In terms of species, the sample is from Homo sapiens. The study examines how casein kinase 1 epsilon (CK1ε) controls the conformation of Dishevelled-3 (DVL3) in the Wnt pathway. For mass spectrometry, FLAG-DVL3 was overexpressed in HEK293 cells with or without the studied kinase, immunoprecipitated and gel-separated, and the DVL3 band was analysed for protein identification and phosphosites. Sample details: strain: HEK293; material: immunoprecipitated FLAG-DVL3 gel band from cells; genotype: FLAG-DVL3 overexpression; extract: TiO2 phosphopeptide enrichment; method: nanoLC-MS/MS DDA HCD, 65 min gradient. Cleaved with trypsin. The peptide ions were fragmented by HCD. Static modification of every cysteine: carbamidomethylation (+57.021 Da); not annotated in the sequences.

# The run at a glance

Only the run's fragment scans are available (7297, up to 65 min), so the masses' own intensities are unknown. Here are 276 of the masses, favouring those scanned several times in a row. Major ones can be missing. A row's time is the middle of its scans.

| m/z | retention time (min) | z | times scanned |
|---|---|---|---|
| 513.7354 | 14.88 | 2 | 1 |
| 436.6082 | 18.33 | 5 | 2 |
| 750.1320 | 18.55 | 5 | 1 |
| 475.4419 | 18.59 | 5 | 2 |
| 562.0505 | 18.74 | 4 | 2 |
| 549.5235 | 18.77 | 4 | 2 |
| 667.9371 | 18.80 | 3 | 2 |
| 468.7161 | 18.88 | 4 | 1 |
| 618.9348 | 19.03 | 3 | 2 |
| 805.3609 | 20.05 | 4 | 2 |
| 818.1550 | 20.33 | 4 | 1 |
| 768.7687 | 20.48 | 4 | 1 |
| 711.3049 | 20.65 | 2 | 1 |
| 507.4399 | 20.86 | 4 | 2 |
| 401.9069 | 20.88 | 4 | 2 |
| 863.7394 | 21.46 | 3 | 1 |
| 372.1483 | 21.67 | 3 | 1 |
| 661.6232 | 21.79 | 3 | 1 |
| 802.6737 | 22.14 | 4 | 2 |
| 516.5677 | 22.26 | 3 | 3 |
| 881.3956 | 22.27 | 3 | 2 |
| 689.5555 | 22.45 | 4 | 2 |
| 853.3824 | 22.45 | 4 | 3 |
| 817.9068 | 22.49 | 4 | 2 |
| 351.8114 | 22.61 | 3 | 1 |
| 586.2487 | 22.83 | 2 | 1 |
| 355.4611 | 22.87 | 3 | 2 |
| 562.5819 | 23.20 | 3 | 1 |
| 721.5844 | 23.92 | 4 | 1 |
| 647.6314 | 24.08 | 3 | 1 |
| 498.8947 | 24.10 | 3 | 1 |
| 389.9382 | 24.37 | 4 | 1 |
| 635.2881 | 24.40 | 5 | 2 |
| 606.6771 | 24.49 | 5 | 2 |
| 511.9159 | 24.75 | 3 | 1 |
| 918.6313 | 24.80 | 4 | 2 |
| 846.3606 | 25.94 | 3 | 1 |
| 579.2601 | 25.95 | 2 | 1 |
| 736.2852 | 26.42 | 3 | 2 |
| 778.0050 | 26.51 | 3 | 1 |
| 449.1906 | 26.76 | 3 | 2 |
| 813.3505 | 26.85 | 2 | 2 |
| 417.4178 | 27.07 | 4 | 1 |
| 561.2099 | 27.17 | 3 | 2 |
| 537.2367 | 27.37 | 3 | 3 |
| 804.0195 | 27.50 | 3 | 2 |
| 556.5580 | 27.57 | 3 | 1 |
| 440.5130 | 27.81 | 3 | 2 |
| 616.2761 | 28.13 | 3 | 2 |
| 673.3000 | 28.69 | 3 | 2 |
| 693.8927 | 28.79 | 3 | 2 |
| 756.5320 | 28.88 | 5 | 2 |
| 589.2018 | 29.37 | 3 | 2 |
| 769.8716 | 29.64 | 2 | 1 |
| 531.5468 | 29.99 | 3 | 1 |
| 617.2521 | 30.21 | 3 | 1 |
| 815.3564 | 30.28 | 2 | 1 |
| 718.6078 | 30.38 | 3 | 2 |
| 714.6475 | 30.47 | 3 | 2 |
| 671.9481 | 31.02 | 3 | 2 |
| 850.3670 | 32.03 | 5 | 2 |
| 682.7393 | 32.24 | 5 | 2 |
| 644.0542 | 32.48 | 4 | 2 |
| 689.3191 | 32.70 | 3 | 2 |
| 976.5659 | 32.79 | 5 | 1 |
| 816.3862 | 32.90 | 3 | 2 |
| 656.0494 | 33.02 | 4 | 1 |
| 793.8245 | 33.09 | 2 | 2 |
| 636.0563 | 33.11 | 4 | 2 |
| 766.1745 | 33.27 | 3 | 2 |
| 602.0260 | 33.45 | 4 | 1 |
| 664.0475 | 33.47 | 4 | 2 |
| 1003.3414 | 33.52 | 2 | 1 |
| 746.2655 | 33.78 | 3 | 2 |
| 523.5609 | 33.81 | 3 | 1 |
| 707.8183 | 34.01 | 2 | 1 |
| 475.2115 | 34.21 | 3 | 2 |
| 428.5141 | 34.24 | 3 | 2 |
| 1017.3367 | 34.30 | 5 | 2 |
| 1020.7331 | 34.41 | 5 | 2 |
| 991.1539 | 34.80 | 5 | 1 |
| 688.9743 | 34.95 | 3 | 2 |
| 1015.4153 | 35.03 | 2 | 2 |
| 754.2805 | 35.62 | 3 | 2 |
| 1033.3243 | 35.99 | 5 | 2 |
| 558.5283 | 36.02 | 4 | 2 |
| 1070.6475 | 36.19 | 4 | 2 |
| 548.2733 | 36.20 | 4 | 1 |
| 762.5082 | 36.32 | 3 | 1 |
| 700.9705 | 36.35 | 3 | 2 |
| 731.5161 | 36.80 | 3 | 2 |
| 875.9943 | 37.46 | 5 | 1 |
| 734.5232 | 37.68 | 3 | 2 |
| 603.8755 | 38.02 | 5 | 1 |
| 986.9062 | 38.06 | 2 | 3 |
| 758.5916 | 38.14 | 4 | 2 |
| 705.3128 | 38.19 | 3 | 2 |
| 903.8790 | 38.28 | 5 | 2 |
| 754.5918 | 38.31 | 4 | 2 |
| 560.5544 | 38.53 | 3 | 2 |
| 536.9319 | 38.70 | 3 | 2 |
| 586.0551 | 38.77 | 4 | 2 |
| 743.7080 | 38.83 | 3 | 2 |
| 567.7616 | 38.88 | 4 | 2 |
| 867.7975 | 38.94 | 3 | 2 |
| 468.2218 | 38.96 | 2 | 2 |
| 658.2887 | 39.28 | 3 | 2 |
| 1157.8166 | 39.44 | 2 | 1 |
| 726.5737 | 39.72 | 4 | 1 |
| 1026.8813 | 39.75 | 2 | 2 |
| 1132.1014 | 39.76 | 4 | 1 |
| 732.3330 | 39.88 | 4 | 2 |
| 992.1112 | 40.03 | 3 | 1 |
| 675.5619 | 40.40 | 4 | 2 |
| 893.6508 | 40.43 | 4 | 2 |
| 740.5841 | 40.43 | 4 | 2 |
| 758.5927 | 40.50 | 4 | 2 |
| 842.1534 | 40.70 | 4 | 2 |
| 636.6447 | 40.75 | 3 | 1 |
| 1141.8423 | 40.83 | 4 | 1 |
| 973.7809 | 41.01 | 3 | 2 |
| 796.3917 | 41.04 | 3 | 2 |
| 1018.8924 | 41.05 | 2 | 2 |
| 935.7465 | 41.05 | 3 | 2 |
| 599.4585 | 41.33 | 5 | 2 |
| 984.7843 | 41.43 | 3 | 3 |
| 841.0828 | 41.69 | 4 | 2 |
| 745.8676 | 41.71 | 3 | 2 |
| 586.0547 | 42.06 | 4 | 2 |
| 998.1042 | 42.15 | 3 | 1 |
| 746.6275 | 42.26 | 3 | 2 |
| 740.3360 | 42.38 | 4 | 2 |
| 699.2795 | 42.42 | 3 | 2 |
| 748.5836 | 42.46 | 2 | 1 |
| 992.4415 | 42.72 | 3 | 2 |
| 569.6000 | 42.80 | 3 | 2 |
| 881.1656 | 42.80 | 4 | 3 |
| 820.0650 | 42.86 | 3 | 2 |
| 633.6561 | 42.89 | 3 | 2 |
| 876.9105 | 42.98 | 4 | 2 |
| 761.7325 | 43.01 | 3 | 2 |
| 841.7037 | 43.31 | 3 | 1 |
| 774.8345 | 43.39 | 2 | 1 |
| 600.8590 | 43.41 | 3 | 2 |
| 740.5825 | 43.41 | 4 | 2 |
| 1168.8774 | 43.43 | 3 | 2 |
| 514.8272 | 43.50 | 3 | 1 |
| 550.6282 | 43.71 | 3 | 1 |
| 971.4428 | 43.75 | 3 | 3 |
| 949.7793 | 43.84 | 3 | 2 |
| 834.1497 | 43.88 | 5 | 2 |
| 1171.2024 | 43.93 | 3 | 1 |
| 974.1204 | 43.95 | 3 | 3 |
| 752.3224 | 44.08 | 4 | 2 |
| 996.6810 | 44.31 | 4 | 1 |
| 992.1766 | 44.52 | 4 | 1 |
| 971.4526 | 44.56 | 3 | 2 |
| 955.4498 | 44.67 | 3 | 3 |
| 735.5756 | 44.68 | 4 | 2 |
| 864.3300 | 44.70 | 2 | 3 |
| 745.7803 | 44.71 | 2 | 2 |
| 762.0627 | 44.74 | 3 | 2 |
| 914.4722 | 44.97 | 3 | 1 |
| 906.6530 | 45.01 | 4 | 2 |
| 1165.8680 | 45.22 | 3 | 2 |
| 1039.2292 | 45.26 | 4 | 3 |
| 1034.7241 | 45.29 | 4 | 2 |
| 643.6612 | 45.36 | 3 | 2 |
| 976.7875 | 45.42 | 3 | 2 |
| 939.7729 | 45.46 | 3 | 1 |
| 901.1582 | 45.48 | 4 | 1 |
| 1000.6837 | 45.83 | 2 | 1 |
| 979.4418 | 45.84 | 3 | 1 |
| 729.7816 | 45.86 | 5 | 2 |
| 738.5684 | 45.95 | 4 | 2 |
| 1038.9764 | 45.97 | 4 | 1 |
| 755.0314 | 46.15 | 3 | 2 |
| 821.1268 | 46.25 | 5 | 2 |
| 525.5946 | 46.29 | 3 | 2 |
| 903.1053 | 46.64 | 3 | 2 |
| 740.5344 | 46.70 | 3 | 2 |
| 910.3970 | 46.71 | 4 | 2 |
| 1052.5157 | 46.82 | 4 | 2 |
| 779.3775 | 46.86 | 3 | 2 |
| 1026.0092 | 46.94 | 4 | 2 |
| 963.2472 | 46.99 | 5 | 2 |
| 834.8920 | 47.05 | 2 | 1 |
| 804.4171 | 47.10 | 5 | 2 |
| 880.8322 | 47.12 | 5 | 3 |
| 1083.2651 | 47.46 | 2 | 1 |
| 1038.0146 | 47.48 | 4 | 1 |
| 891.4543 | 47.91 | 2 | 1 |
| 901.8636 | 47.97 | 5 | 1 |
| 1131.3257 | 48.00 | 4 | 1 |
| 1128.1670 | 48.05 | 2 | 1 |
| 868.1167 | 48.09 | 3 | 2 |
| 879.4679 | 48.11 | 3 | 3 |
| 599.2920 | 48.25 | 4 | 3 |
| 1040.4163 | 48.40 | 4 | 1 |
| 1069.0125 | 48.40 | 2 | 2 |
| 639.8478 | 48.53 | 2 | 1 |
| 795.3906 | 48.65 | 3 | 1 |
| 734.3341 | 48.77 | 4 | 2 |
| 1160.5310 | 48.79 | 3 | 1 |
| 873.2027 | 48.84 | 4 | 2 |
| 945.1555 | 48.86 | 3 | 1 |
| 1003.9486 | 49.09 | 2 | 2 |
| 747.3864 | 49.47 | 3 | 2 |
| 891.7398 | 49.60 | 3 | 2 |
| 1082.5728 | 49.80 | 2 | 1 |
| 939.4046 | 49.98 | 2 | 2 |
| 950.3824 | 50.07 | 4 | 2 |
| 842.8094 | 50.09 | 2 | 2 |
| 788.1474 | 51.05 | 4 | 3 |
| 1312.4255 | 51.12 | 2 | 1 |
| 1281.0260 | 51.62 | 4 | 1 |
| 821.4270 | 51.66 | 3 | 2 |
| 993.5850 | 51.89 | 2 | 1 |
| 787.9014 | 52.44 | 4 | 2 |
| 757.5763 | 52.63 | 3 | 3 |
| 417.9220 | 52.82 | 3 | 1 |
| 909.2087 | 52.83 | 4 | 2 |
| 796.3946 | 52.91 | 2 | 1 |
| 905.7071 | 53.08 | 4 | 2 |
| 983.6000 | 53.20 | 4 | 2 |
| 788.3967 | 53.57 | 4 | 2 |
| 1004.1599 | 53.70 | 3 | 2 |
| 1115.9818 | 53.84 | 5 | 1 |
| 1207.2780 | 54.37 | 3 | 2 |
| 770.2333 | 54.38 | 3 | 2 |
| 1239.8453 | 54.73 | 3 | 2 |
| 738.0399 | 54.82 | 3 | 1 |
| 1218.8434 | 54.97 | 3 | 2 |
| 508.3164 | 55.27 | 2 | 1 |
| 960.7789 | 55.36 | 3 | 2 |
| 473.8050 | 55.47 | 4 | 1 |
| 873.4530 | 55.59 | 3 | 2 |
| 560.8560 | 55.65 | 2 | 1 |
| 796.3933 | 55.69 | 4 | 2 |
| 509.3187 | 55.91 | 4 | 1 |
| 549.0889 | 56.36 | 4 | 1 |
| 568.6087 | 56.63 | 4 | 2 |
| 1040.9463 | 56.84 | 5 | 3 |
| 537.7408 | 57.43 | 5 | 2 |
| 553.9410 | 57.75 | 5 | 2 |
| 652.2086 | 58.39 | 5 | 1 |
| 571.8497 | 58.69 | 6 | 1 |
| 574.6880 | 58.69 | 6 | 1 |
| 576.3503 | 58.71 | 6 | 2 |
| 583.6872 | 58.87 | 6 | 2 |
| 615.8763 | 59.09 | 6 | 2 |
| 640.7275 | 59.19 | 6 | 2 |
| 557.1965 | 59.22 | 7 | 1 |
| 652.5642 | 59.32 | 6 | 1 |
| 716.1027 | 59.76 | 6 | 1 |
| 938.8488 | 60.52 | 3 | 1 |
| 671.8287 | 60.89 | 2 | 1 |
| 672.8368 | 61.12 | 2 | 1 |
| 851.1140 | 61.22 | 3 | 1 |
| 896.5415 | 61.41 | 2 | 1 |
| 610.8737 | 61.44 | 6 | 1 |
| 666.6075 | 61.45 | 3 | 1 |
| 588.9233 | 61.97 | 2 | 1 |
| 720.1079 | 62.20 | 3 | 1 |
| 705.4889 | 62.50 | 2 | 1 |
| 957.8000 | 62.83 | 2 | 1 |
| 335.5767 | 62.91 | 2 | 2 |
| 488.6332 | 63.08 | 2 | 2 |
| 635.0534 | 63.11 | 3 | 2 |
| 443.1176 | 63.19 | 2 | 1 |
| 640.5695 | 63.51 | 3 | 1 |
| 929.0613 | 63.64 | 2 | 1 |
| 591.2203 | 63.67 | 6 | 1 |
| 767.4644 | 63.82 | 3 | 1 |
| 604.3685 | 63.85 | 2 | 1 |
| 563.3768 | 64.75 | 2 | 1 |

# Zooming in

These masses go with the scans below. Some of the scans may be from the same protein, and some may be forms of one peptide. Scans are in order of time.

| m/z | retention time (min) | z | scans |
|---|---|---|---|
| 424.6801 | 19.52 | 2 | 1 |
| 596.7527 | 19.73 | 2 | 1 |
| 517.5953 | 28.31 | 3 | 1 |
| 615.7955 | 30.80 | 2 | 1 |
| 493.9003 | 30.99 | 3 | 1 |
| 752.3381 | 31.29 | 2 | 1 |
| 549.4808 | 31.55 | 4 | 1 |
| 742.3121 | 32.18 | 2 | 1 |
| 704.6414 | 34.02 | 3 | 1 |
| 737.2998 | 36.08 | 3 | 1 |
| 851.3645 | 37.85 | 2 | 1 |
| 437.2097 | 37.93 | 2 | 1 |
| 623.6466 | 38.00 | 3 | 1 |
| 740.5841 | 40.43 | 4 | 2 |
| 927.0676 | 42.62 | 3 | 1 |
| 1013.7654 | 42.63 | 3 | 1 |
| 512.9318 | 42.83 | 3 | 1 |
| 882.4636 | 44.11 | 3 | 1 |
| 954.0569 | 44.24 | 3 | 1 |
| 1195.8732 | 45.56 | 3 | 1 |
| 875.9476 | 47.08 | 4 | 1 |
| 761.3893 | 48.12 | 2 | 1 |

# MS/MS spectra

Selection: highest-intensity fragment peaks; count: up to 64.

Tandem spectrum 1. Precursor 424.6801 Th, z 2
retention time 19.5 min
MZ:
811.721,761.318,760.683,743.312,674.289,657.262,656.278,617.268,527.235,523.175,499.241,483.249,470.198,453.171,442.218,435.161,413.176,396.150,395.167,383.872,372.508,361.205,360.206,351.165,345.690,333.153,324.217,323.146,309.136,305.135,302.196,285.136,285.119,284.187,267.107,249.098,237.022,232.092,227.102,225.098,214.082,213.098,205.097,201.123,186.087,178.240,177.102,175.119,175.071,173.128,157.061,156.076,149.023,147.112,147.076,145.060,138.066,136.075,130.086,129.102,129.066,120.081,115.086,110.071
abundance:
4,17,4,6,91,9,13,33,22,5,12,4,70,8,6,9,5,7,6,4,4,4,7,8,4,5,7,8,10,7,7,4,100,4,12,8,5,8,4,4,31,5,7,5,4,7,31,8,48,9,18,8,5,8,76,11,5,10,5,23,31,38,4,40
Peak labels:
- 285.12: y2
- 413.18: y3
- 470.20: y4
- 617.27: y5
- 309.14: y5²⁺
- 674.29: y6
- 761.32: y7
- 175.07: b2
- 232.09: b3
- 267.11: y2-H2O
- 395.17: y3-H2O
- 396.15: y3-NH3
- 453.17: y4-NH3
- 656.28: y6-H2O
- 657.26: y6-NH3
- 743.31: y7-H2O
- 157.06: b2-H2O
- 214.08: b3-H2O
- 147.08: a2
- 145.06: internal SG
- 177.10: internal GF-CO
- 186.09: internal GQ
- 205.10: internal GF
- 323.15: internal GQH
- 333.15: internal FGQ
- 110.07: H immonium
- 120.08: F immonium
Likeliest peptide: SSGFGQHE
Assignment confidence: firm, 99%
Protein: Filaggrin-2 (FLG2, Q5D862), a common contaminant

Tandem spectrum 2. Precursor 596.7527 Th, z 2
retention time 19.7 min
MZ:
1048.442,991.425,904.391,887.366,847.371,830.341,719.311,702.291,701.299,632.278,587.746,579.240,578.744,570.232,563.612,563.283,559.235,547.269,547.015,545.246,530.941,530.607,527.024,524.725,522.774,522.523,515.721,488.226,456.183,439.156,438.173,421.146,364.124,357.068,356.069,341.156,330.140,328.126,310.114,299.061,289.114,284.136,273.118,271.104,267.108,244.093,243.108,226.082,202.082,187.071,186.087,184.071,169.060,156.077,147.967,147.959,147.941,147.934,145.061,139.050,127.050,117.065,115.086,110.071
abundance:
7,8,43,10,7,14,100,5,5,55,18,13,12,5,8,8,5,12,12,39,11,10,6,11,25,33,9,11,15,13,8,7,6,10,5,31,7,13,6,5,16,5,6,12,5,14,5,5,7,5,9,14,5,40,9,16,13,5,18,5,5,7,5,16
Peak labels:
- 341.16: y3
- 545.25: y5
- 904.39: y9
- 1048.44: y11
- 524.73: y11²⁺
- 145.06: b2
- 289.11: b4
- 559.24: b12²⁺
- 887.37: y9-NH3
- 515.72: y11-H2O²⁺
- 127.05: b2-H2O
- 271.10: b4-H2O
- 117.07: a2
- 587.75: prec-H2O²⁺
- 184.07: internal GSG-H2O
- 202.08: internal GSG
- 273.12: internal SGQ
- 330.14: internal GSGQ
- 110.07: H immonium
Likeliest peptide: SGSGQSSGFGQHG
Assignment confidence: tentative, 40%
Not ruled out: other - tentative, 60%
Protein: Filaggrin-2 (FLG2, Q5D862), a common contaminant, if the peptide is right

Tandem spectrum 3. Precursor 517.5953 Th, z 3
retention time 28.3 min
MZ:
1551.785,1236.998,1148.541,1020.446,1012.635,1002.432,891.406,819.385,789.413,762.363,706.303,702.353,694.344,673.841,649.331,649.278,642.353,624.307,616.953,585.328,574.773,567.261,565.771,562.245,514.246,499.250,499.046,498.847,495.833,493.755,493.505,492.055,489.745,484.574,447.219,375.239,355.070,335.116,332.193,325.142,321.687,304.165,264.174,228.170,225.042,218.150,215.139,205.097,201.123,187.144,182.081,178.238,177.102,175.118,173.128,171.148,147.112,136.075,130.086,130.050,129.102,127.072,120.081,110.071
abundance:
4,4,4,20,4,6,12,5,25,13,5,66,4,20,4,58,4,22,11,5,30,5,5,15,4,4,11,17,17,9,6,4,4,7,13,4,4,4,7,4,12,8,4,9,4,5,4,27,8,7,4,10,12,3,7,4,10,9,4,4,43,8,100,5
Peak labels:
- 147.11: y1
- 218.15: y2
- 332.19: y3
- 447.22: y4
- 562.25: y5
- 649.28: y6
- 325.14: y6²⁺
- 762.36: y7
- 891.41: y8
- 1020.45: y9
- 1148.54: y10
- 574.77: y10²⁺
- 624.31: y11²⁺
- 673.84: y12²⁺
- 702.35: y13²⁺
- 205.10: b2
- 304.17: b3
- 789.41: b7
- 129.10: y1-H2O
- 130.09: y1-NH3
- 201.12: y2-NH3
- 1002.43: y9-H2O
- 565.77: y10-H2O²⁺
- 321.69: b6-H2O²⁺
- 177.10: a2
- 228.17: internal VK
- 120.08: F immonium
Likeliest peptide: FGVVKEEISDDNAK
Assignment confidence: firm, 99%
Protein: Segment polarity protein dishevelled homolog DVL-3 (DVL3, Q92997)

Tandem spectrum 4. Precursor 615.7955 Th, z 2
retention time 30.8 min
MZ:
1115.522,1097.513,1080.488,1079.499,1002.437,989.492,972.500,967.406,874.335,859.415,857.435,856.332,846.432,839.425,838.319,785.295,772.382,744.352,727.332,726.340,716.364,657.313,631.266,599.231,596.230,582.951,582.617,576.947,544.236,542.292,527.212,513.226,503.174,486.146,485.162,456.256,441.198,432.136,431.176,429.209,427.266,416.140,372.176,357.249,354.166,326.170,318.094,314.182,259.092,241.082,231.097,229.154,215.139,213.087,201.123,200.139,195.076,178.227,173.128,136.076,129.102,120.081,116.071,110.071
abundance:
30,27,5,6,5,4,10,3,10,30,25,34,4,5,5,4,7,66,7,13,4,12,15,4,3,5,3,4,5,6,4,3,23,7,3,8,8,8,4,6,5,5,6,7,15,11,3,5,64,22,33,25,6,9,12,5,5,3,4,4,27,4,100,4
Peak labels:
- 116.07: y1
- 229.15: y2
- 357.25: y3
- 772.38: y7
- 859.42: y8
- 972.50: y9
- 259.09: b2
- 372.18: b3
- 874.34: b8
- 1002.44: b9
- 1115.52: b10
- 241.08: b2-H2O
- 354.17: b3-H2O
- 441.20: b4-H2O
- 785.30: b7-H2O
- 856.33: b8-H2O
- 1097.51: b10-H2O
- 231.10: a2
- 173.13: internal IS-CO
- 200.14: internal AK
- 201.12: internal IS
- 314.18: internal NAK
- 318.09: internal SDD
- 416.14: internal DDNA
- 427.27: internal NAKL
- 429.21: internal DNAK
- 431.18: internal ISDD
- 432.14: internal SDDN
Likeliest peptide: EEISDDNAKLP
Assignment confidence: firm, 99%
Protein: Segment polarity protein dishevelled homolog DVL-3 (DVL3, Q92997)

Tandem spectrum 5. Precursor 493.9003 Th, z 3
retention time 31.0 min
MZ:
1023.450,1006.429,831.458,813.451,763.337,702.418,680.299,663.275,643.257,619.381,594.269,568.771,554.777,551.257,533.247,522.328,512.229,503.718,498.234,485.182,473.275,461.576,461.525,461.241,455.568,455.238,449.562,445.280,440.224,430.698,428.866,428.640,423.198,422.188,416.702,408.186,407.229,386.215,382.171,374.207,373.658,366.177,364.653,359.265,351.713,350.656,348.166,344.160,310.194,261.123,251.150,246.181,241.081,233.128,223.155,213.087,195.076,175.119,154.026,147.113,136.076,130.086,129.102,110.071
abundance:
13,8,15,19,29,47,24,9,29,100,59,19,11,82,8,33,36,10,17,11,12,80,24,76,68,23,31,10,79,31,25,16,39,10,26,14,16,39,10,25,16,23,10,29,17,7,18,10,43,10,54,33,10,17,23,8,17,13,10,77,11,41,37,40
Peak labels:
- 147.11: y1
- 246.18: y2
- 359.27: y3
- 522.33: y4
- 619.38: y5
- 310.19: y5²⁺
- 251.15: b2
- 366.18: b3
- 423.20: b4
- 551.26: b5
- 680.30: b6
- 129.10: y1-H2O
- 130.09: y1-NH3
- 702.42: y6-H3PO4
- 351.71: y6-H3PO4²⁺
- 831.46: y7-H3PO4
- 348.17: b3-H2O
- 533.25: b5-H2O
- 663.28: b6-NH3
- 763.34: b7-H3PO4
- 382.17: b7-H3PO4²⁺
- 430.70: b8-H3PO4²⁺
- 1023.45: b9-H3PO4
- 512.23: b9-H3PO4²⁺
- 568.77: b10-H3PO4²⁺
- 223.16: a2
- 461.24: prec-H3PO4³⁺
- 233.13: internal PY-CO
- 261.12: internal PY
- 374.21: internal PYL
- 473.28: internal PYLV
- 110.07: H immonium
- 136.08: Y immonium
- 461.58: prec-H3PO4³⁺+i
Likeliest peptide: HLDGQET(ph)PYLVK
Assignment confidence: firm, 99%
Protein: Segment polarity protein dishevelled homolog DVL-3 (DVL3, Q92997)

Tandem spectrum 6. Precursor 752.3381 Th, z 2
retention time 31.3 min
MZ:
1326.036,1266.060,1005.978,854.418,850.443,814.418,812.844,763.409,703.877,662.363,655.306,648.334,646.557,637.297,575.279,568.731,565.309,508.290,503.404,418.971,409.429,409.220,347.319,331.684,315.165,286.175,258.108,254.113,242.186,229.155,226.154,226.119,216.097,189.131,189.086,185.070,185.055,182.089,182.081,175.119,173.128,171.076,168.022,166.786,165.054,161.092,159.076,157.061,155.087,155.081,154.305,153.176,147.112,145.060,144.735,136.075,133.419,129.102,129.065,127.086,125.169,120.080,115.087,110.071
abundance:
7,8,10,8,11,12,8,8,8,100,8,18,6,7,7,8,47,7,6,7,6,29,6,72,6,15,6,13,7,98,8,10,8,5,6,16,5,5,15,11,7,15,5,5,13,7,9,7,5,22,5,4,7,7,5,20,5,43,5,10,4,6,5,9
Peak labels: no assignments
Likeliest peptide: unidentified

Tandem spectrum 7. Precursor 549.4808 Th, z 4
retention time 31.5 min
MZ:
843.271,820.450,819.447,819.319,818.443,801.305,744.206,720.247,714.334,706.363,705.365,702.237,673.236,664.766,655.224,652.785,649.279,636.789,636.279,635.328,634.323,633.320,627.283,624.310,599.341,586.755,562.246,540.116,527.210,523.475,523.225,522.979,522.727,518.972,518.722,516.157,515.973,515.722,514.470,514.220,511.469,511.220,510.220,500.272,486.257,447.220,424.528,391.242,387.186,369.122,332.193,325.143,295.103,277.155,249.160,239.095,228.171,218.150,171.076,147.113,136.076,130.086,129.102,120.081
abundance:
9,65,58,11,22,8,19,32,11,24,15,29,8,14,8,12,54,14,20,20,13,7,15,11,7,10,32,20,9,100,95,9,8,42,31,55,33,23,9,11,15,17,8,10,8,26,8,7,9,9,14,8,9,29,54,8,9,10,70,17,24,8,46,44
Peak labels:
- 147.11: y1
- 218.15: y2
- 332.19: y3
- 447.22: y4
- 562.25: y5
- 649.28: y6
- 325.14: y6²⁺
- 624.31: y11²⁺
- 129.10: y1-H2O
- 130.09: y1-NH3
- 120.08: F immonium
Likeliest peptide: S(ph)MDDDFGVVKEEISDDNAK with an M+1 precursor
Assignment confidence: good, 90%
Protein: Segment polarity protein dishevelled homolog DVL-3 (DVL3, Q92997)

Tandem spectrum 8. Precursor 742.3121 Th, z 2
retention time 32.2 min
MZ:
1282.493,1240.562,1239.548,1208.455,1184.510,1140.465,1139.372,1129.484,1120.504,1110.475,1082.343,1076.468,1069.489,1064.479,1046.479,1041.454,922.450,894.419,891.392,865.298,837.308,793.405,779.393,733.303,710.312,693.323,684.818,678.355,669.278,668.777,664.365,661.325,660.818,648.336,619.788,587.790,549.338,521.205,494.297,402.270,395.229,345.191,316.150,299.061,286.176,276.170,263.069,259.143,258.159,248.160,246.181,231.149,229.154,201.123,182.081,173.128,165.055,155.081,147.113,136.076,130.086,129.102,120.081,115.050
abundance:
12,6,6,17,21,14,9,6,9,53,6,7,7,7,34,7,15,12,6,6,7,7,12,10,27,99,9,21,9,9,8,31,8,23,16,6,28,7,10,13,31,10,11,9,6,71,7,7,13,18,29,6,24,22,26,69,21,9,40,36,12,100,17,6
Peak labels:
- 147.11: y1
- 246.18: y2
- 402.27: y4
- 549.34: y5
- 664.37: y6
- 779.39: y7
- 894.42: y8
- 1041.45: y9
- 1208.46: y10
- 668.78: y11²⁺
- 276.17: b2
- 1082.34: b8
- 1139.37: b9
- 129.10: y1-H2O
- 130.09: y1-NH3
- 229.15: y2-NH3
- 1110.48: y10-H3PO4
- 619.79: y11-H3PO4²⁺
- 258.16: b2-H2O
- 259.14: b2-NH3
- 345.19: b3-H3PO4
- 837.31: b7-H3PO4
- 521.21: b9-H3PO4²⁺
- 1140.47: b10-H3PO4
- 693.32: prec-H3PO4²⁺
- 710.31: prec-CH4SO²⁺
- 733.30: prec-H2O²⁺
- 263.07: internal M(ox)D
- 120.08: F immonium
- 669.28: y11²⁺+i
Likeliest peptide: FKS(ph)M(ox)DDDFGVVK
Assignment confidence: firm, 99%
Protein: Segment polarity protein dishevelled homolog DVL-3 (DVL3, Q92997)

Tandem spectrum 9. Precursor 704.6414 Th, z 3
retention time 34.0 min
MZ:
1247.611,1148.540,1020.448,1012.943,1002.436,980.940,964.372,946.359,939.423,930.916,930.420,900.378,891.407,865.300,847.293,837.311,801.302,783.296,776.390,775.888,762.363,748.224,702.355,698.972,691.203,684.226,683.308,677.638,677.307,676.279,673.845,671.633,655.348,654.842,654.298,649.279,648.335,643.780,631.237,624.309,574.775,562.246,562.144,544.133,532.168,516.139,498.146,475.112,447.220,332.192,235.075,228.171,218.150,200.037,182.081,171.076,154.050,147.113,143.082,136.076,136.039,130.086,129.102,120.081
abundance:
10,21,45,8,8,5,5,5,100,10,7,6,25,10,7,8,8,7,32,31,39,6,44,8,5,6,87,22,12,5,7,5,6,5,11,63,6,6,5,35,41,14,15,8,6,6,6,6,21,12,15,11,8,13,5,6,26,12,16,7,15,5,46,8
Peak labels:
- 147.11: y1
- 218.15: y2
- 332.19: y3
- 447.22: y4
- 562.25: y5
- 649.28: y6
- 762.36: y7
- 891.41: y8
- 1020.45: y9
- 1148.54: y10
- 574.78: y10²⁺
- 1247.61: y11
- 624.31: y11²⁺
- 673.85: y12²⁺
- 702.36: y13²⁺
- 775.89: y14²⁺
- 939.42: y17²⁺
- 1012.94: y18²⁺
- 235.08: b2
- 562.14: b5
- 865.30: b8
- 964.37: b9
- 129.10: y1-H2O
- 130.09: y1-NH3
- 1002.44: y9-H2O
- 930.42: y17-H2O²⁺
- 930.92: y17-NH3²⁺
- 980.94: y18-CH4SO²⁺
- 171.08: b2-CH4SO
- 498.15: b5-CH4SO
- 544.13: b5-H2O
- 691.20: b6-H2O
- 748.22: b7-H2O
- 801.30: b8-CH4SO
- 847.29: b8-H2O
- 900.38: b9-CH4SO
- 946.36: b9-H2O
- 837.31: a8
- 683.31: prec-CH4SO³⁺
- 698.97: prec-NH3³⁺
- 228.17: internal VK
- 475.11: internal M(ox)DDD(-h2o)
- 120.08: F immonium
- 776.39: y14²⁺+i
Likeliest peptide: SM(ox)DDD(-h2o)FGVVKEEISDDNAK
Assignment confidence: speculative, 30%
Not ruled out: SM(ox)D(-h2o)DDFGVVKEEISDDNAK - speculative, 30%; SM(ox)DD(-h2o)DFGVVKEEISDDNAK - speculative, 30%
Protein: Segment polarity protein dishevelled homolog DVL-3 (DVL3, Q92997)

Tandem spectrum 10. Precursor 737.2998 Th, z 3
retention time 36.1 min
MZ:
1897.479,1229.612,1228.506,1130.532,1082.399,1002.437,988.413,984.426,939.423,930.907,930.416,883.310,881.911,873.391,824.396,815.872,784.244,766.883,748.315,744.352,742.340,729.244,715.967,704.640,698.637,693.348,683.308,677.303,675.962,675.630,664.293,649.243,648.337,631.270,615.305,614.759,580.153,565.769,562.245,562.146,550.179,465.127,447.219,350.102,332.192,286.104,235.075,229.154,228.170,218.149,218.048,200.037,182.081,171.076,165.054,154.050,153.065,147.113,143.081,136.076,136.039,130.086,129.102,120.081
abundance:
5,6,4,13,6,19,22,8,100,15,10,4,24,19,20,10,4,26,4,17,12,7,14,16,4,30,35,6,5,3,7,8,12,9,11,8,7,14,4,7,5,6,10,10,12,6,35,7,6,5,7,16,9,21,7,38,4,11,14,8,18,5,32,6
Against scan 3, the neutral mass is about 659.11 Da heavier. Recurring here: scan 3's y1, y2, y3, y4 and y5.
Peak labels:
- 147.11: y1
- 218.15: y2
- 332.19: y3
- 447.22: y4
- 562.25: y5
- 729.24: y6
- 1228.51: y10
- 614.76: y10²⁺
- 664.29: y11²⁺
- 742.34: y13²⁺
- 815.87: y14²⁺
- 873.39: y15²⁺
- 930.91: y16²⁺
- 988.41: y17²⁺
- 235.08: b2
- 350.10: b3
- 465.13: b4
- 580.15: b5
- 784.24: b7
- 883.31: b8
- 129.10: y1-H2O
- 130.09: y1-NH3
- 631.27: y6-H3PO4
- 744.35: y7-H3PO4
- 1002.44: y9-H3PO4
- 1082.40: y9-H2O
- 1130.53: y10-H3PO4
- 565.77: y10-H3PO4²⁺
- 1229.61: y11-H3PO4
- 615.31: y11-H3PO4²⁺
- 693.35: y13-H3PO4²⁺
- 766.88: y14-H3PO4²⁺
- 824.40: y15-H3PO4²⁺
- 881.91: y16-H3PO4²⁺
- 939.42: y17-H3PO4²⁺
- 171.08: b2-CH4SO
- 286.10: b3-CH4SO
- 562.15: b5-H2O
- 704.64: prec-H3PO4³⁺
- 715.97: prec-CH4SO³⁺
- 228.17: internal VK
- 120.08: F immonium
Likeliest peptide: SM(ox)DDDFGVVKEEIS(ph)DDNAK
Assignment confidence: firm, 99%
Protein: Segment polarity protein dishevelled homolog DVL-3 (DVL3, Q92997)

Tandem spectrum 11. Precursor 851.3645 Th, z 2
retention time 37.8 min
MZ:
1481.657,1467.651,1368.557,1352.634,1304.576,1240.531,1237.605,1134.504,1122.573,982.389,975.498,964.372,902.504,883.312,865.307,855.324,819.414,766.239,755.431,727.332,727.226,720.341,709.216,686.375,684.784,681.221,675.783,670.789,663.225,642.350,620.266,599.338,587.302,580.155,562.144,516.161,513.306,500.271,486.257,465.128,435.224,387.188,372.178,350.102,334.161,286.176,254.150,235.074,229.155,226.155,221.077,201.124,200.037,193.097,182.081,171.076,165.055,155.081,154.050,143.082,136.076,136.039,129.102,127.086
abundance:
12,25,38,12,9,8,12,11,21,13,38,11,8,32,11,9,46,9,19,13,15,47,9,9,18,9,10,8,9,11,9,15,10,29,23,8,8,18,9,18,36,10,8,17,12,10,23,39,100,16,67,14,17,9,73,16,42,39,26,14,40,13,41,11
Compared with scan 10, the neutral mass is about 508.16 Da lighter. Shared peaks include that scan's b2, b3, b4, b5 and b8. Shifted by that mass: scan 10's y6 to 221.08 (y2 here), y10 to 720.34 (y6 here).
Peak labels:
- 221.08: y2
- 334.16: y3
- 720.34: y6
- 819.41: y7
- 975.50: y9
- 1122.57: y10
- 1237.61: y11
- 1352.63: y12
- 1467.65: y13
- 235.07: b2
- 350.10: b3
- 465.13: b4
- 580.16: b5
- 727.23: b6
- 883.31: b8
- 982.39: b9
- 620.27: b11²⁺
- 1368.56: b12
- 684.78: b12²⁺
- 1481.66: b13
- 171.08: b2-CH4SO
- 516.16: b5-CH4SO
- 562.14: b5-H2O
- 663.23: b6-CH4SO
- 709.22: b6-H2O
- 766.24: b7-H2O
- 865.31: b8-H2O
- 964.37: b9-H2O
- 675.78: b12-H2O²⁺
- 855.32: a8
- 201.12: internal IS
- 372.18: internal EEI
- 387.19: internal KEE
- 486.26: internal VKEE
- 500.27: internal KEEI
Likeliest peptide: SM(ox)DDDFGVVKEEISD
Assignment confidence: firm, 99%
Protein: Segment polarity protein dishevelled homolog DVL-3 (DVL3, Q92997)

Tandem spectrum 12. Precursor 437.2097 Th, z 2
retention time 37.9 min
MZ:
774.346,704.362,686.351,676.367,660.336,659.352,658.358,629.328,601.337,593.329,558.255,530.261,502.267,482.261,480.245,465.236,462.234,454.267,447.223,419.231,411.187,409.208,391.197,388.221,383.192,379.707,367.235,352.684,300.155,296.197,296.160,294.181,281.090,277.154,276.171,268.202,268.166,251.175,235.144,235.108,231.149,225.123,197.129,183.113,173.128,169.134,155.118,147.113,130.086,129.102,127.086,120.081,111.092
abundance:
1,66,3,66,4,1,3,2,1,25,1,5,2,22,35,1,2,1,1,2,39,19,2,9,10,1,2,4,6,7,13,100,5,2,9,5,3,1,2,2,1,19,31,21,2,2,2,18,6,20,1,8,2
Peak labels:
- 147.11: y1
- 294.18: y2
- 409.21: y3
- 480.25: y4
- 593.33: y5
- 774.35: y6
- 281.09: b2
- 129.10: y1-H2O
- 130.09: y1-NH3
- 276.17: y2-H2O
- 277.15: y2-NH3
- 391.20: y3-H2O
- 462.23: y4-H2O
- 676.37: y6-H3PO4
- 183.11: b2-H3PO4
- 296.20: b3-H3PO4
- 367.24: b4-H3PO4
- 482.26: b5-H3PO4
- 629.33: b6-H3PO4
- 388.22: prec-H3PO4²⁺
- 300.16: internal LAD
- 447.22: internal LADF
- 120.08: F immonium
Likeliest peptide: VT(ph)LADFK
Assignment confidence: firm, 99%
Protein: Segment polarity protein dishevelled homolog DVL-3 (DVL3, Q92997) (or a close relative)

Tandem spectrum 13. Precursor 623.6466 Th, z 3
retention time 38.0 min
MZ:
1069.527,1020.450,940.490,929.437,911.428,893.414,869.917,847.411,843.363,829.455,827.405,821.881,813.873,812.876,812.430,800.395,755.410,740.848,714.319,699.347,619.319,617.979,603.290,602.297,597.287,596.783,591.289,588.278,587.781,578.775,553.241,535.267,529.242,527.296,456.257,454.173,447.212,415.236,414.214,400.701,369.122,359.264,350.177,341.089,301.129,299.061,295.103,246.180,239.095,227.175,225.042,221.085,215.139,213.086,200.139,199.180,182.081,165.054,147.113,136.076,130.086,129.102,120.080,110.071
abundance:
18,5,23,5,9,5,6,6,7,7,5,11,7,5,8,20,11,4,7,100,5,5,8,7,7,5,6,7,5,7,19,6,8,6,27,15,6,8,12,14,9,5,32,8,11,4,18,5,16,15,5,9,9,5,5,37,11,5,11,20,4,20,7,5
Against scan 5, this peptide measures about 389.24 Da heavier. The peaks in common include that scan's y1, y2 and y3. Moved by the same mass: that scan's b3 to 755.41 (b6 here), b4 to 812.43 (b7 here), b5 to 940.49 (b8 here), b6 to 1069.53 (b9 here).
Peak labels:
- 147.11: y1
- 246.18: y2
- 359.26: y3
- 602.30: y4
- 699.35: y5
- 350.18: y5²⁺
- 800.40: y6
- 400.70: y6²⁺
- 929.44: y7
- 821.88: y13²⁺
- 227.18: b2
- 527.30: b4
- 755.41: b6
- 812.43: b7
- 940.49: b8
- 1069.53: b9
- 535.27: b9²⁺
- 129.10: y1-H2O
- 130.09: y1-NH3
- 911.43: y7-H2O
- 812.88: y13-H2O²⁺
- 869.92: y14-NH3²⁺
- 199.18: a2
- 301.13: internal YH
- 341.09: internal PY(ph)
- 414.21: internal IYH
- 454.17: internal PY(ph)L
- 529.24: internal YHLD
- 553.24: internal PY(ph)LV
- 110.07: H immonium
- 136.08: Y immonium
Likeliest peptide: IIYHLDGQETPY(ph)LVK
Assignment confidence: firm, 99%
Protein: Segment polarity protein dishevelled homolog DVL-3 (DVL3, Q92997)

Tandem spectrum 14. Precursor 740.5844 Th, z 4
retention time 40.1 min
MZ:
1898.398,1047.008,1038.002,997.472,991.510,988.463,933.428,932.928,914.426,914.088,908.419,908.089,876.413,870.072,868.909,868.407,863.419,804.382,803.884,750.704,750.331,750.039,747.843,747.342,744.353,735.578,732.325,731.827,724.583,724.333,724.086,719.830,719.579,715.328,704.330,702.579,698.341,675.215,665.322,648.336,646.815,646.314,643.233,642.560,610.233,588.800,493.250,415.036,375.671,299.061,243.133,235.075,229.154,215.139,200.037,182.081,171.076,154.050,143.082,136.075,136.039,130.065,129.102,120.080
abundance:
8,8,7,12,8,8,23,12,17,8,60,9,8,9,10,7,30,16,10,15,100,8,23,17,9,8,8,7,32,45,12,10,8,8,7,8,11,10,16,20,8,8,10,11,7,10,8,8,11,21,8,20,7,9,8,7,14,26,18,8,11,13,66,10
Peak labels:
- 493.25: y4
- 750.33: y6
- 375.67: y6²⁺
- 863.42: y7
- 991.51: y8
- 646.82: y11²⁺
- 704.33: y12²⁺
- 747.84: y13²⁺
- 804.38: y14²⁺
- 868.91: y15²⁺
- 933.43: y16²⁺
- 997.47: y17²⁺
- 665.32: y17³⁺
- 1047.01: y18²⁺
- 698.34: y18³⁺
- 914.43: y24³⁺
- 988.46: y17-H2O²⁺
- 1038.00: y18-H2O²⁺
- 724.33: b13-H2O²⁺
- 120.08: F immonium
Likeliest peptide: SMDDDFGVVKEEISDDN(deam)AKLPCFNGR
Assignment confidence: fair, 75%
Not ruled out: other - speculative, 25%
Protein: Segment polarity protein dishevelled homolog DVL-3 (DVL3, Q92997), if the peptide is right

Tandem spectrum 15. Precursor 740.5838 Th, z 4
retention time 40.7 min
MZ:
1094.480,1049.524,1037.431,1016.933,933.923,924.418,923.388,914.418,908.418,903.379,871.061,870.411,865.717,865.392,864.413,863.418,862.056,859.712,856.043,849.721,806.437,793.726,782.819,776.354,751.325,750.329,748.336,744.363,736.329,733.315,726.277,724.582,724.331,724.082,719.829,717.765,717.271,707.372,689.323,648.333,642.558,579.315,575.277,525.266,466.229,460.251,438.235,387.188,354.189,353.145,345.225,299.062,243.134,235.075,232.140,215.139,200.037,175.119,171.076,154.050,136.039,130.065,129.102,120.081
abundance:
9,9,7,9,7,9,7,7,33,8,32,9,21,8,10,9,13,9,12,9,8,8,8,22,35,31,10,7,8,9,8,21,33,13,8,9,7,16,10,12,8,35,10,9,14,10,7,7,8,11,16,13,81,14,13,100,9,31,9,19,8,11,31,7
Peak labels:
- 175.12: y1
- 232.14: y2
- 751.33: y6
- 864.41: y7
- 914.42: y24³⁺
- 1094.48: b10
- 924.42: y16-H2O²⁺
- 724.33: b13-H2O²⁺
- 736.33: prec-NH3⁴⁺
- 120.08: F immonium
Likeliest peptide: SMDDDFGVVKEEISDDNAKLPCFN(deam)GR
Assignment confidence: tentative, 45%
Not ruled out: SMDDDFGVVKEEISDDN(deam)AKLPCFNGR - speculative, 10%; other - tentative, 45%
Protein: Segment polarity protein dishevelled homolog DVL-3 (DVL3, Q92997), if the peptide is right

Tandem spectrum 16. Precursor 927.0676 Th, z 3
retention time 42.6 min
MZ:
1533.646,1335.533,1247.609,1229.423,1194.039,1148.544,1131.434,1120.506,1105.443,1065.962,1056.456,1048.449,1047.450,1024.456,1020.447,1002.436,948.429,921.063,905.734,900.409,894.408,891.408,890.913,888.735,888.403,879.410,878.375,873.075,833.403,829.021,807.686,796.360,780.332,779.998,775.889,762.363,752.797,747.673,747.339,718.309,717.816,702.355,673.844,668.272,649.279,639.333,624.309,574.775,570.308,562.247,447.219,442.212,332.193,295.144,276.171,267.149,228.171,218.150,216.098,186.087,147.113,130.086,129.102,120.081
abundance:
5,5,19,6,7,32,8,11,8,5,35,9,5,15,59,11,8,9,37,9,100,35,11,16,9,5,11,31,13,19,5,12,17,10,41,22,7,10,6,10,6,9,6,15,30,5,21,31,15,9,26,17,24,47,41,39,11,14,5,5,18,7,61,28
Against scan 10, this peptide measures about 569.30 Da heavier. Recurring here: scan 10's y1, y2, y3, y4 and y5.
Peak labels:
- 147.11: y1
- 218.15: y2
- 332.19: y3
- 447.22: y4
- 562.25: y5
- 649.28: y6
- 762.36: y7
- 891.41: y8
- 1020.45: y9
- 1148.54: y10
- 574.78: y10²⁺
- 1247.61: y11
- 624.31: y11²⁺
- 673.84: y12²⁺
- 702.36: y13²⁺
- 775.89: y14²⁺
- 833.40: y15²⁺
- 890.91: y16²⁺
- 948.43: y17²⁺
- 1105.44: y19²⁺
- 780.00: y20³⁺
- 829.02: y21³⁺
- 295.14: b2
- 442.21: b3
- 570.31: b4
- 1229.42: b9
- 1065.96: b17²⁺
- 129.10: y1-H2O
- 130.09: y1-NH3
- 1002.44: y9-H2O
- 1056.46: y19-H3PO4²⁺
- 1120.51: y20-H3PO4²⁺
- 1194.04: y21-H3PO4²⁺
- 639.33: b5-H3PO4
- 1335.53: b11-H3PO4
- 668.27: b11-H3PO4²⁺
- 267.15: a2
- 894.41: prec-H3PO4³⁺
- 905.73: prec-CH4SO³⁺
- 921.06: prec-H2O³⁺
- 186.09: internal NA
- 228.17: internal VK
- 276.17: internal FK
- 120.08: F immonium
- 780.33: y20³⁺+i
Likeliest peptide: FFFKS(ph)M(ox)DDDFGVVKEEISDDNAK
Assignment confidence: firm, 99%
Protein: Segment polarity protein dishevelled homolog DVL-3 (DVL3, Q92997)

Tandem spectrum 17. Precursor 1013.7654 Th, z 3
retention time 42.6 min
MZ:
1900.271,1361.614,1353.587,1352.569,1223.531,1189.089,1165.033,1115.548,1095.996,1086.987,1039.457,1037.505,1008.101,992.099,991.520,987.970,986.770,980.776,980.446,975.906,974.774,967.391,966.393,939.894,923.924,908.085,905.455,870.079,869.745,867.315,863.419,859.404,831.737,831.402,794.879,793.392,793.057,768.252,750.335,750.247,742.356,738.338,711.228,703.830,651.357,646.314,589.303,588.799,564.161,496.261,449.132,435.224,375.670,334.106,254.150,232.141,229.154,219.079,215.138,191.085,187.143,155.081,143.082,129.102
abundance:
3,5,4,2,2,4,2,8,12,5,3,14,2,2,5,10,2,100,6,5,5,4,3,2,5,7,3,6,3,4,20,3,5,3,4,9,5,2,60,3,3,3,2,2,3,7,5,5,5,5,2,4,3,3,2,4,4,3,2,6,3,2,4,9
Peak labels:
- 232.14: y2
- 750.34: y6
- 375.67: y6²⁺
- 863.42: y7
- 991.52: y8
- 496.26: y8²⁺
- 588.80: y10²⁺
- 646.31: y11²⁺
- 703.83: y12²⁺
- 219.08: b2
- 334.11: b3
- 449.13: b4
- 564.16: b5
- 711.23: b6
- 768.25: b7
- 867.32: b8
- 966.39: b9
- 1223.53: b11
- 1352.57: b12
- 738.34: y13-H3PO4²⁺
- 794.88: y14-H3PO4²⁺
- 859.40: y15-H3PO4²⁺
- 923.92: y16-H3PO4²⁺
- 987.97: y17-H3PO4²⁺
- 1037.51: y18-H3PO4²⁺
- 1115.55: y20-H3PO4²⁺
- 1189.09: y21-H3PO4²⁺
- 1361.61: y24-H3PO4²⁺
- 750.25: b7-H2O
- 939.89: b17-H3PO4²⁺
- 1039.46: b19-H3PO4²⁺
- 1096.00: b20-H3PO4²⁺
- 191.09: a2
- 980.78: prec-H3PO4³⁺
- 589.30: y10²⁺+i
- 967.39: b9+i
Likeliest peptide: SMDDDFGVVKEEIS(ph)DDNAKLPCFNGR with an M+1 precursor
Assignment confidence: firm, 99%
Protein: Segment polarity protein dishevelled homolog DVL-3 (DVL3, Q92997)

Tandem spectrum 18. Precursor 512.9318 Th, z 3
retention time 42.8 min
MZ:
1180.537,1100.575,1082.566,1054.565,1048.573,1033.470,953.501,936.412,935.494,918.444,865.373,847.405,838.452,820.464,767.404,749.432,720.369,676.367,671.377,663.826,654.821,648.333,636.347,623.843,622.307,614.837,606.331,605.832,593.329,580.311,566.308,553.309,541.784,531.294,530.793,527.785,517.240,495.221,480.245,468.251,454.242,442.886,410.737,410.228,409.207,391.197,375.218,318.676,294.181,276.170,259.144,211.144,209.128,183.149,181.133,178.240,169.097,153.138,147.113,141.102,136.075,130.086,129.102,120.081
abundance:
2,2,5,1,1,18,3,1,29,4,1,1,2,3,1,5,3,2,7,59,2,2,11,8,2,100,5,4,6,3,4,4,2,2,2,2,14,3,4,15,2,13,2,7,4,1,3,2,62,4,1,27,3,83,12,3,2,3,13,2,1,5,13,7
Relative to scan 12, this peptide measures about 663.37 Da heavier. Shared peaks include that scan's y1, y2, y3, y4 and y5.
Peak labels:
- 147.11: y1
- 294.18: y2
- 409.21: y3
- 480.25: y4
- 593.33: y5
- 663.83: y11²⁺
- 442.89: y11³⁺
- 720.37: y12²⁺
- 211.14: b2
- 622.31: b11²⁺
- 129.10: y1-H2O
- 130.09: y1-NH3
- 276.17: y2-H2O
- 391.20: y3-H2O
- 676.37: y6-H3PO4
- 530.79: y9-H3PO4²⁺
- 566.31: y10-H3PO4²⁺
- 614.84: y11-H3PO4²⁺
- 654.82: y11-H2O²⁺
- 671.38: y12-H3PO4²⁺
- 183.15: a2
- 141.10: internal PA-CO
- 169.10: internal PA
- 454.24: internal PAER
- 553.31: internal PAERV
- 120.08: F immonium
- 531.29: y9-H3PO4²⁺+i
Likeliest peptide: PLPAERVT(ph)LADFK
Assignment confidence: firm, 99%
Protein: Segment polarity protein dishevelled homolog DVL-3 (DVL3, Q92997)

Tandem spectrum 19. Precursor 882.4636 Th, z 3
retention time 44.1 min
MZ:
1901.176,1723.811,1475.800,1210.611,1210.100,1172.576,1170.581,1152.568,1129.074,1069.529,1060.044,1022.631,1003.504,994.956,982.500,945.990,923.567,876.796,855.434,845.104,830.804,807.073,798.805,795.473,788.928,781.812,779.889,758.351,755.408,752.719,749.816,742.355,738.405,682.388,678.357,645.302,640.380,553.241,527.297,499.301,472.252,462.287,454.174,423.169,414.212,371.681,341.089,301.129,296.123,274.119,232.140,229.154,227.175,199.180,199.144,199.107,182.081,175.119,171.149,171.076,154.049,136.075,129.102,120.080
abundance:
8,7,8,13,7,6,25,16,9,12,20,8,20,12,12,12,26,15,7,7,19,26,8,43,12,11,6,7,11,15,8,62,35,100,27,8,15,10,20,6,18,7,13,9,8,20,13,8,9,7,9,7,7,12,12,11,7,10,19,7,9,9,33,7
Against scan 13, the neutral mass is about 776.45 Da heavier. Recurring here: that scan's b2, b4, b6 and b9. Moved by the same mass, divided by the ion's charge: scan 13's y1 to 923.57 (y8 here), y2 to 1022.63 (y9 here), y5 to 1475.80 (y12 here), y5²⁺ to 738.41 (y12²⁺ here), y6²⁺ to 788.93 (y13²⁺ here).
Peak labels:
- 175.12: y1
- 472.25: y4
- 682.39: y6
- 795.47: y7
- 923.57: y8
- 462.29: y8²⁺
- 1022.63: y9
- 1475.80: y12
- 738.41: y12²⁺
- 788.93: y13²⁺
- 945.99: y16²⁺
- 1003.50: y17²⁺
- 1060.04: y18²⁺
- 752.72: y19³⁺
- 1210.10: y20²⁺
- 807.07: y20³⁺
- 227.18: b2
- 527.30: b4
- 640.38: b5
- 755.41: b6
- 1069.53: b9
- 1170.58: b10
- 982.50: b16²⁺
- 1152.57: b10-H2O
- 199.18: a2
- 499.30: a4
- 199.11: internal TP
- 301.13: internal YH
- 341.09: internal PY(ph)
- 414.21: internal IYH
- 454.17: internal PY(ph)L
- 553.24: internal PY(ph)LV
- 136.08: Y immonium
- 1210.61: y20²⁺+i
Likeliest peptide: IIYHLDGQETPY(ph)LVKLPLPAER
Assignment confidence: firm, 99%
Protein: Segment polarity protein dishevelled homolog DVL-3 (DVL3, Q92997)

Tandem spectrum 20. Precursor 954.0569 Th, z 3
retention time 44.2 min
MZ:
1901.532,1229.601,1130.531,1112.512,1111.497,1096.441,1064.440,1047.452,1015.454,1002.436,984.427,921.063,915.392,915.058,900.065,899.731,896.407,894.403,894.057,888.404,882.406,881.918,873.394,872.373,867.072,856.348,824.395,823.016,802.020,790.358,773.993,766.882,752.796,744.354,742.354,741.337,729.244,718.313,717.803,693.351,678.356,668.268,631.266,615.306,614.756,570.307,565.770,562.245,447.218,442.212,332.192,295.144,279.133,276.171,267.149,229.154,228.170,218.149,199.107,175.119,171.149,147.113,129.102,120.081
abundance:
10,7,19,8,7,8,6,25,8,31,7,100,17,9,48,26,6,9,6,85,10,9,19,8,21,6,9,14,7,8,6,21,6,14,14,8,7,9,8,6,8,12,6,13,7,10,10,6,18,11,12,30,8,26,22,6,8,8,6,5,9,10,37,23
Peak labels:
- 147.11: y1
- 218.15: y2
- 332.19: y3
- 447.22: y4
- 562.25: y5
- 729.24: y6
- 614.76: y10²⁺
- 295.14: b2
- 442.21: b3
- 570.31: b4
- 129.10: y1-H2O
- 631.27: y6-H3PO4
- 744.35: y7-H3PO4
- 1002.44: y9-H3PO4
- 1130.53: y10-H3PO4
- 565.77: y10-H3PO4²⁺
- 1229.60: y11-H3PO4
- 615.31: y11-H3PO4²⁺
- 693.35: y13-H3PO4²⁺
- 766.88: y14-H3PO4²⁺
- 824.40: y15-H3PO4²⁺
- 881.92: y16-H3PO4²⁺
- 1096.44: y19-H3PO4²⁺
- 668.27: b11-H3PO4²⁺
- 717.80: b12-H3PO4²⁺
- 267.15: a2
- 921.06: prec-H3PO4³⁺
- 228.17: internal VK
- 276.17: internal FK
- 120.08: F immonium
Likeliest peptide: FFFKS(ph)M(ox)DDDFGVVKEEIS(ph)DDNAK with an M+1 precursor
Assignment confidence: firm, 99%
Protein: Segment polarity protein dishevelled homolog DVL-3 (DVL3, Q92997)

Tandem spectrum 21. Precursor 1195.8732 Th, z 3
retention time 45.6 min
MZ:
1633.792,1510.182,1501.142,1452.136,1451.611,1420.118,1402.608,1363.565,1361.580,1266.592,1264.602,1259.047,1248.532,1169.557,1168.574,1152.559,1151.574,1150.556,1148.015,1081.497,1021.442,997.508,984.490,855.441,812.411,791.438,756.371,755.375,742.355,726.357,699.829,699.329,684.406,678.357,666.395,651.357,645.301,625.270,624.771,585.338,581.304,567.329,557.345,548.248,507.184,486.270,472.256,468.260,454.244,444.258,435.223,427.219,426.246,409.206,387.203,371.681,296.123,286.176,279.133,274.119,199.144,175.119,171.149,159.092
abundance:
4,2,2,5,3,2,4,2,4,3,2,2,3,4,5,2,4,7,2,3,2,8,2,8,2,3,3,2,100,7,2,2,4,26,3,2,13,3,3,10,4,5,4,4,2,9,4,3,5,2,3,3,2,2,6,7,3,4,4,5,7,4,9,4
Peak labels:
- 175.12: y1
- 548.25: y4
- 645.30: y5
- 742.36: y6
- 371.68: y6²⁺
- 855.44: y7
- 984.49: y8
- 1248.53: y10
- 624.77: y10²⁺
- 199.14: b2
- 286.18: b3
- 472.26: b4
- 585.34: b5
- 684.41: b6
- 581.30: y5-CH4SO
- 678.36: y6-CH4SO
- 791.44: y7-CH4SO
- 1150.56: y10-H3PO4
- 1264.60: y11-H3PO4
- 454.24: b4-H2O
- 567.33: b5-H2O
- 666.40: b6-H2O
- 1510.18: b28-H2O²⁺
- 171.15: a2
- 444.26: a4
- 557.35: a5
- 274.12: internal SW
- 387.20: internal SWL
- 486.27: internal VSWL
- 507.18: internal PS(ph)EL
- 159.09: W immonium
- 625.27: y10²⁺+i
Likeliest peptide: VVSWLVSAEGSHPDPAPFCADNPS(ph)ELPPPM(ox)ER with an M+1 precursor
Assignment confidence: fair, 75%
Not ruled out: VVSWLVSAEGS(ph)HPDPAPFCADN(deam)PSELPPPM(ox)ER - speculative, 15%
Protein: Segment polarity protein dishevelled homolog DVL-3 (DVL3, Q92997)

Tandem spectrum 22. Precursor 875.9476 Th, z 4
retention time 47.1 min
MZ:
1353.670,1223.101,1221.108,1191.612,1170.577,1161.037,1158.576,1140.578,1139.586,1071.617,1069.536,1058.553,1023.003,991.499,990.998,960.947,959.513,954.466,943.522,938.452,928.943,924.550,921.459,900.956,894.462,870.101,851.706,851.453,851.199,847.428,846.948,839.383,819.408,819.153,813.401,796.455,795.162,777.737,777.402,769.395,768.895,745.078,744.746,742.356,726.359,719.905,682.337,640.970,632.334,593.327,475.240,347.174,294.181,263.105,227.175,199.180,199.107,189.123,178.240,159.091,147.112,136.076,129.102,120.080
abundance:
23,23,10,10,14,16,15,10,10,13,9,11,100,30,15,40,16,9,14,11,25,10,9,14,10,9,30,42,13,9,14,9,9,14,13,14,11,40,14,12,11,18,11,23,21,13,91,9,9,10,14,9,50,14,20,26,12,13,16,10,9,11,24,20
Peak labels:
- 147.11: y1
- 294.18: y2
- 593.33: y5
- 768.90: y13²⁺
- 777.40: y19³⁺
- 819.15: y27⁴⁺
- 847.43: y28⁴⁺
- 227.18: b2
- 1069.54: b9
- 1170.58: b10
- 129.10: y1-H2O
- 719.91: y13-H3PO4²⁺
- 199.18: a2
- 851.20: prec-H3PO4⁴⁺
- 120.08: F immonium
- 136.08: Y immonium
- 769.40: y13²⁺+i
- 777.74: y19³⁺+i
- 819.41: y27⁴⁺+i
- 851.45: prec-H3PO4⁴⁺+i
- 851.71: prec-H3PO4⁴⁺+2i
Likeliest peptide: IIYHLDGQETPY(ph)LVKLPLPAERVT(ph)LADFK with an M+1 precursor
Assignment confidence: fair, 65%
Not ruled out: IIYHLDGQET(ph)PYLVKLPLPAERVT(ph)LADFK with an M+1 precursor - speculative, 25%
Protein: Segment polarity protein dishevelled homolog DVL-3 (DVL3, Q92997)

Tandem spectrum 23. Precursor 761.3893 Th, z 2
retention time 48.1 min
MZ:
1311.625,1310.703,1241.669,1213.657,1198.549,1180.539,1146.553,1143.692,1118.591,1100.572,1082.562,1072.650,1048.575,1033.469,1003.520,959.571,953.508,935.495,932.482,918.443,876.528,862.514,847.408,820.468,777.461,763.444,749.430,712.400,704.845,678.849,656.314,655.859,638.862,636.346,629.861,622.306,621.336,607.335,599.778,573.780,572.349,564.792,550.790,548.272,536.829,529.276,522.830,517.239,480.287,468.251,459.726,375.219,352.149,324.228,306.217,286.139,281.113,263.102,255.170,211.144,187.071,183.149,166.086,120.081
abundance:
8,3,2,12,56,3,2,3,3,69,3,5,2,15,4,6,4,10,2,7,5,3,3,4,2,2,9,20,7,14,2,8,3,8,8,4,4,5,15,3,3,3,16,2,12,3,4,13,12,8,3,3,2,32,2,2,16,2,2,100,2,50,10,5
Peak labels:
- 166.09: y1
- 281.11: y2
- 352.15: y3
- 1198.55: y10
- 599.78: y10²⁺
- 1311.63: y11
- 656.31: y11²⁺
- 704.85: y12²⁺
- 211.14: b2
- 324.23: b3
- 777.46: b7
- 876.53: b8
- 529.28: b9²⁺
- 1241.67: b11
- 621.34: b11²⁺
- 678.85: b12²⁺
- 263.10: y2-H2O
- 548.27: y5-H3PO4
- 932.48: y8-H3PO4
- 1003.52: y9-H3PO4
- 1100.57: y10-H3PO4
- 1180.54: y10-H2O
- 550.79: y10-H3PO4²⁺
- 1213.66: y11-H3PO4
- 607.34: y11-H3PO4²⁺
- 1310.70: y12-H3PO4
- 655.86: y12-H3PO4²⁺
- 306.22: b3-H2O
- 959.57: b9-H3PO4
- 480.29: b9-H3PO4²⁺
- 1072.65: b10-H3PO4
- 536.83: b10-H3PO4²⁺
- 1143.69: b11-H3PO4
- 572.35: b11-H3PO4²⁺
- 629.86: b12-H3PO4²⁺
- 183.15: a2
- 712.40: prec-H3PO4²⁺
- 187.07: internal AD
- 120.08: F immonium
Likeliest peptide: LPLPAERVT(ph)LADF
Assignment confidence: firm, 99%
Protein: Segment polarity protein dishevelled homolog DVL-3 (DVL3, Q92997)

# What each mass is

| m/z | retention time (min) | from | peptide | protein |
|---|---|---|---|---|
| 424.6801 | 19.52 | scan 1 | SSGFGQHE | FLG2, a contaminant |
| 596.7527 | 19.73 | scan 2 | SGSGQSSGFGQHG (only a guess) | FLG2, a contaminant, if the peptide is right |
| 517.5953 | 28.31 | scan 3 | FGVVKEEISDDNAK | DVL3 |
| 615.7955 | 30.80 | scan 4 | EEISDDNAKLP | DVL3 |
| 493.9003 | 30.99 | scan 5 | HLDGQET(ph)PYLVK | DVL3 |
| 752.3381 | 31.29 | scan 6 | unknown | - |
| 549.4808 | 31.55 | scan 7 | S(ph)MDDDFGVVKEEISDDNAK with an M+1 precursor | DVL3 |
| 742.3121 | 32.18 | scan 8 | FKS(ph)M(ox)DDDFGVVK | DVL3 |
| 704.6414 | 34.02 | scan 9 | SM(ox)DDD(-h2o)FGVVKEEISDDNAK (site uncertain) | DVL3 |
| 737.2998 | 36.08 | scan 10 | SM(ox)DDDFGVVKEEIS(ph)DDNAK | DVL3 |
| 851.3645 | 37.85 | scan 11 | SM(ox)DDDFGVVKEEISD | DVL3 |
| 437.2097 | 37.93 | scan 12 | VT(ph)LADFK | DVL3 (or a close relative) |
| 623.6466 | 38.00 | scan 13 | IIYHLDGQETPY(ph)LVK | DVL3 |
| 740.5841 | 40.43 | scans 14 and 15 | SMDDDFGVVKEEISDDN(deam)AKLPCFNGR (uncertain) | DVL3, if the peptide is right |
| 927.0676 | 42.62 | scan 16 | FFFKS(ph)M(ox)DDDFGVVKEEISDDNAK | DVL3 |
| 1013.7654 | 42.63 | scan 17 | SMDDDFGVVKEEIS(ph)DDNAKLPCFNGR with an M+1 precursor | DVL3 |
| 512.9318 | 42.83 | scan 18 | PLPAERVT(ph)LADFK | DVL3 |
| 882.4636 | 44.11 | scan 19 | IIYHLDGQETPY(ph)LVKLPLPAER | DVL3 |
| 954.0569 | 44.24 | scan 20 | FFFKS(ph)M(ox)DDDFGVVKEEIS(ph)DDNAK with an M+1 precursor | DVL3 |
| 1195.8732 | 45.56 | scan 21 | VVSWLVSAEGSHPDPAPFCADNPS(ph)ELPPPM(ox)ER with an M+1 precursor (modification uncertain) | DVL3 |
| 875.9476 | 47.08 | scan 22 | IIYHLDGQETPY(ph)LVKLPLPAERVT(ph)LADFK with an M+1 precursor (site uncertain) | DVL3 |
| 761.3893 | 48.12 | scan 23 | LPLPAERVT(ph)LADF | DVL3 |

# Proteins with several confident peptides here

- Scans 3, 4, 5, 7, 8, 9, 10, 11, 12, 13, 16, 17, 18, 19, 20, 21, 22 and 23: 15 peptides of Segment polarity protein dishevelled homolog DVL-3 (DVL3, Q92997). These scans cover residues 6-34 and 44-105 of its 716 residues. 1 of the peptides could also come from a close relative. Scans 14 and 15 may belong here too.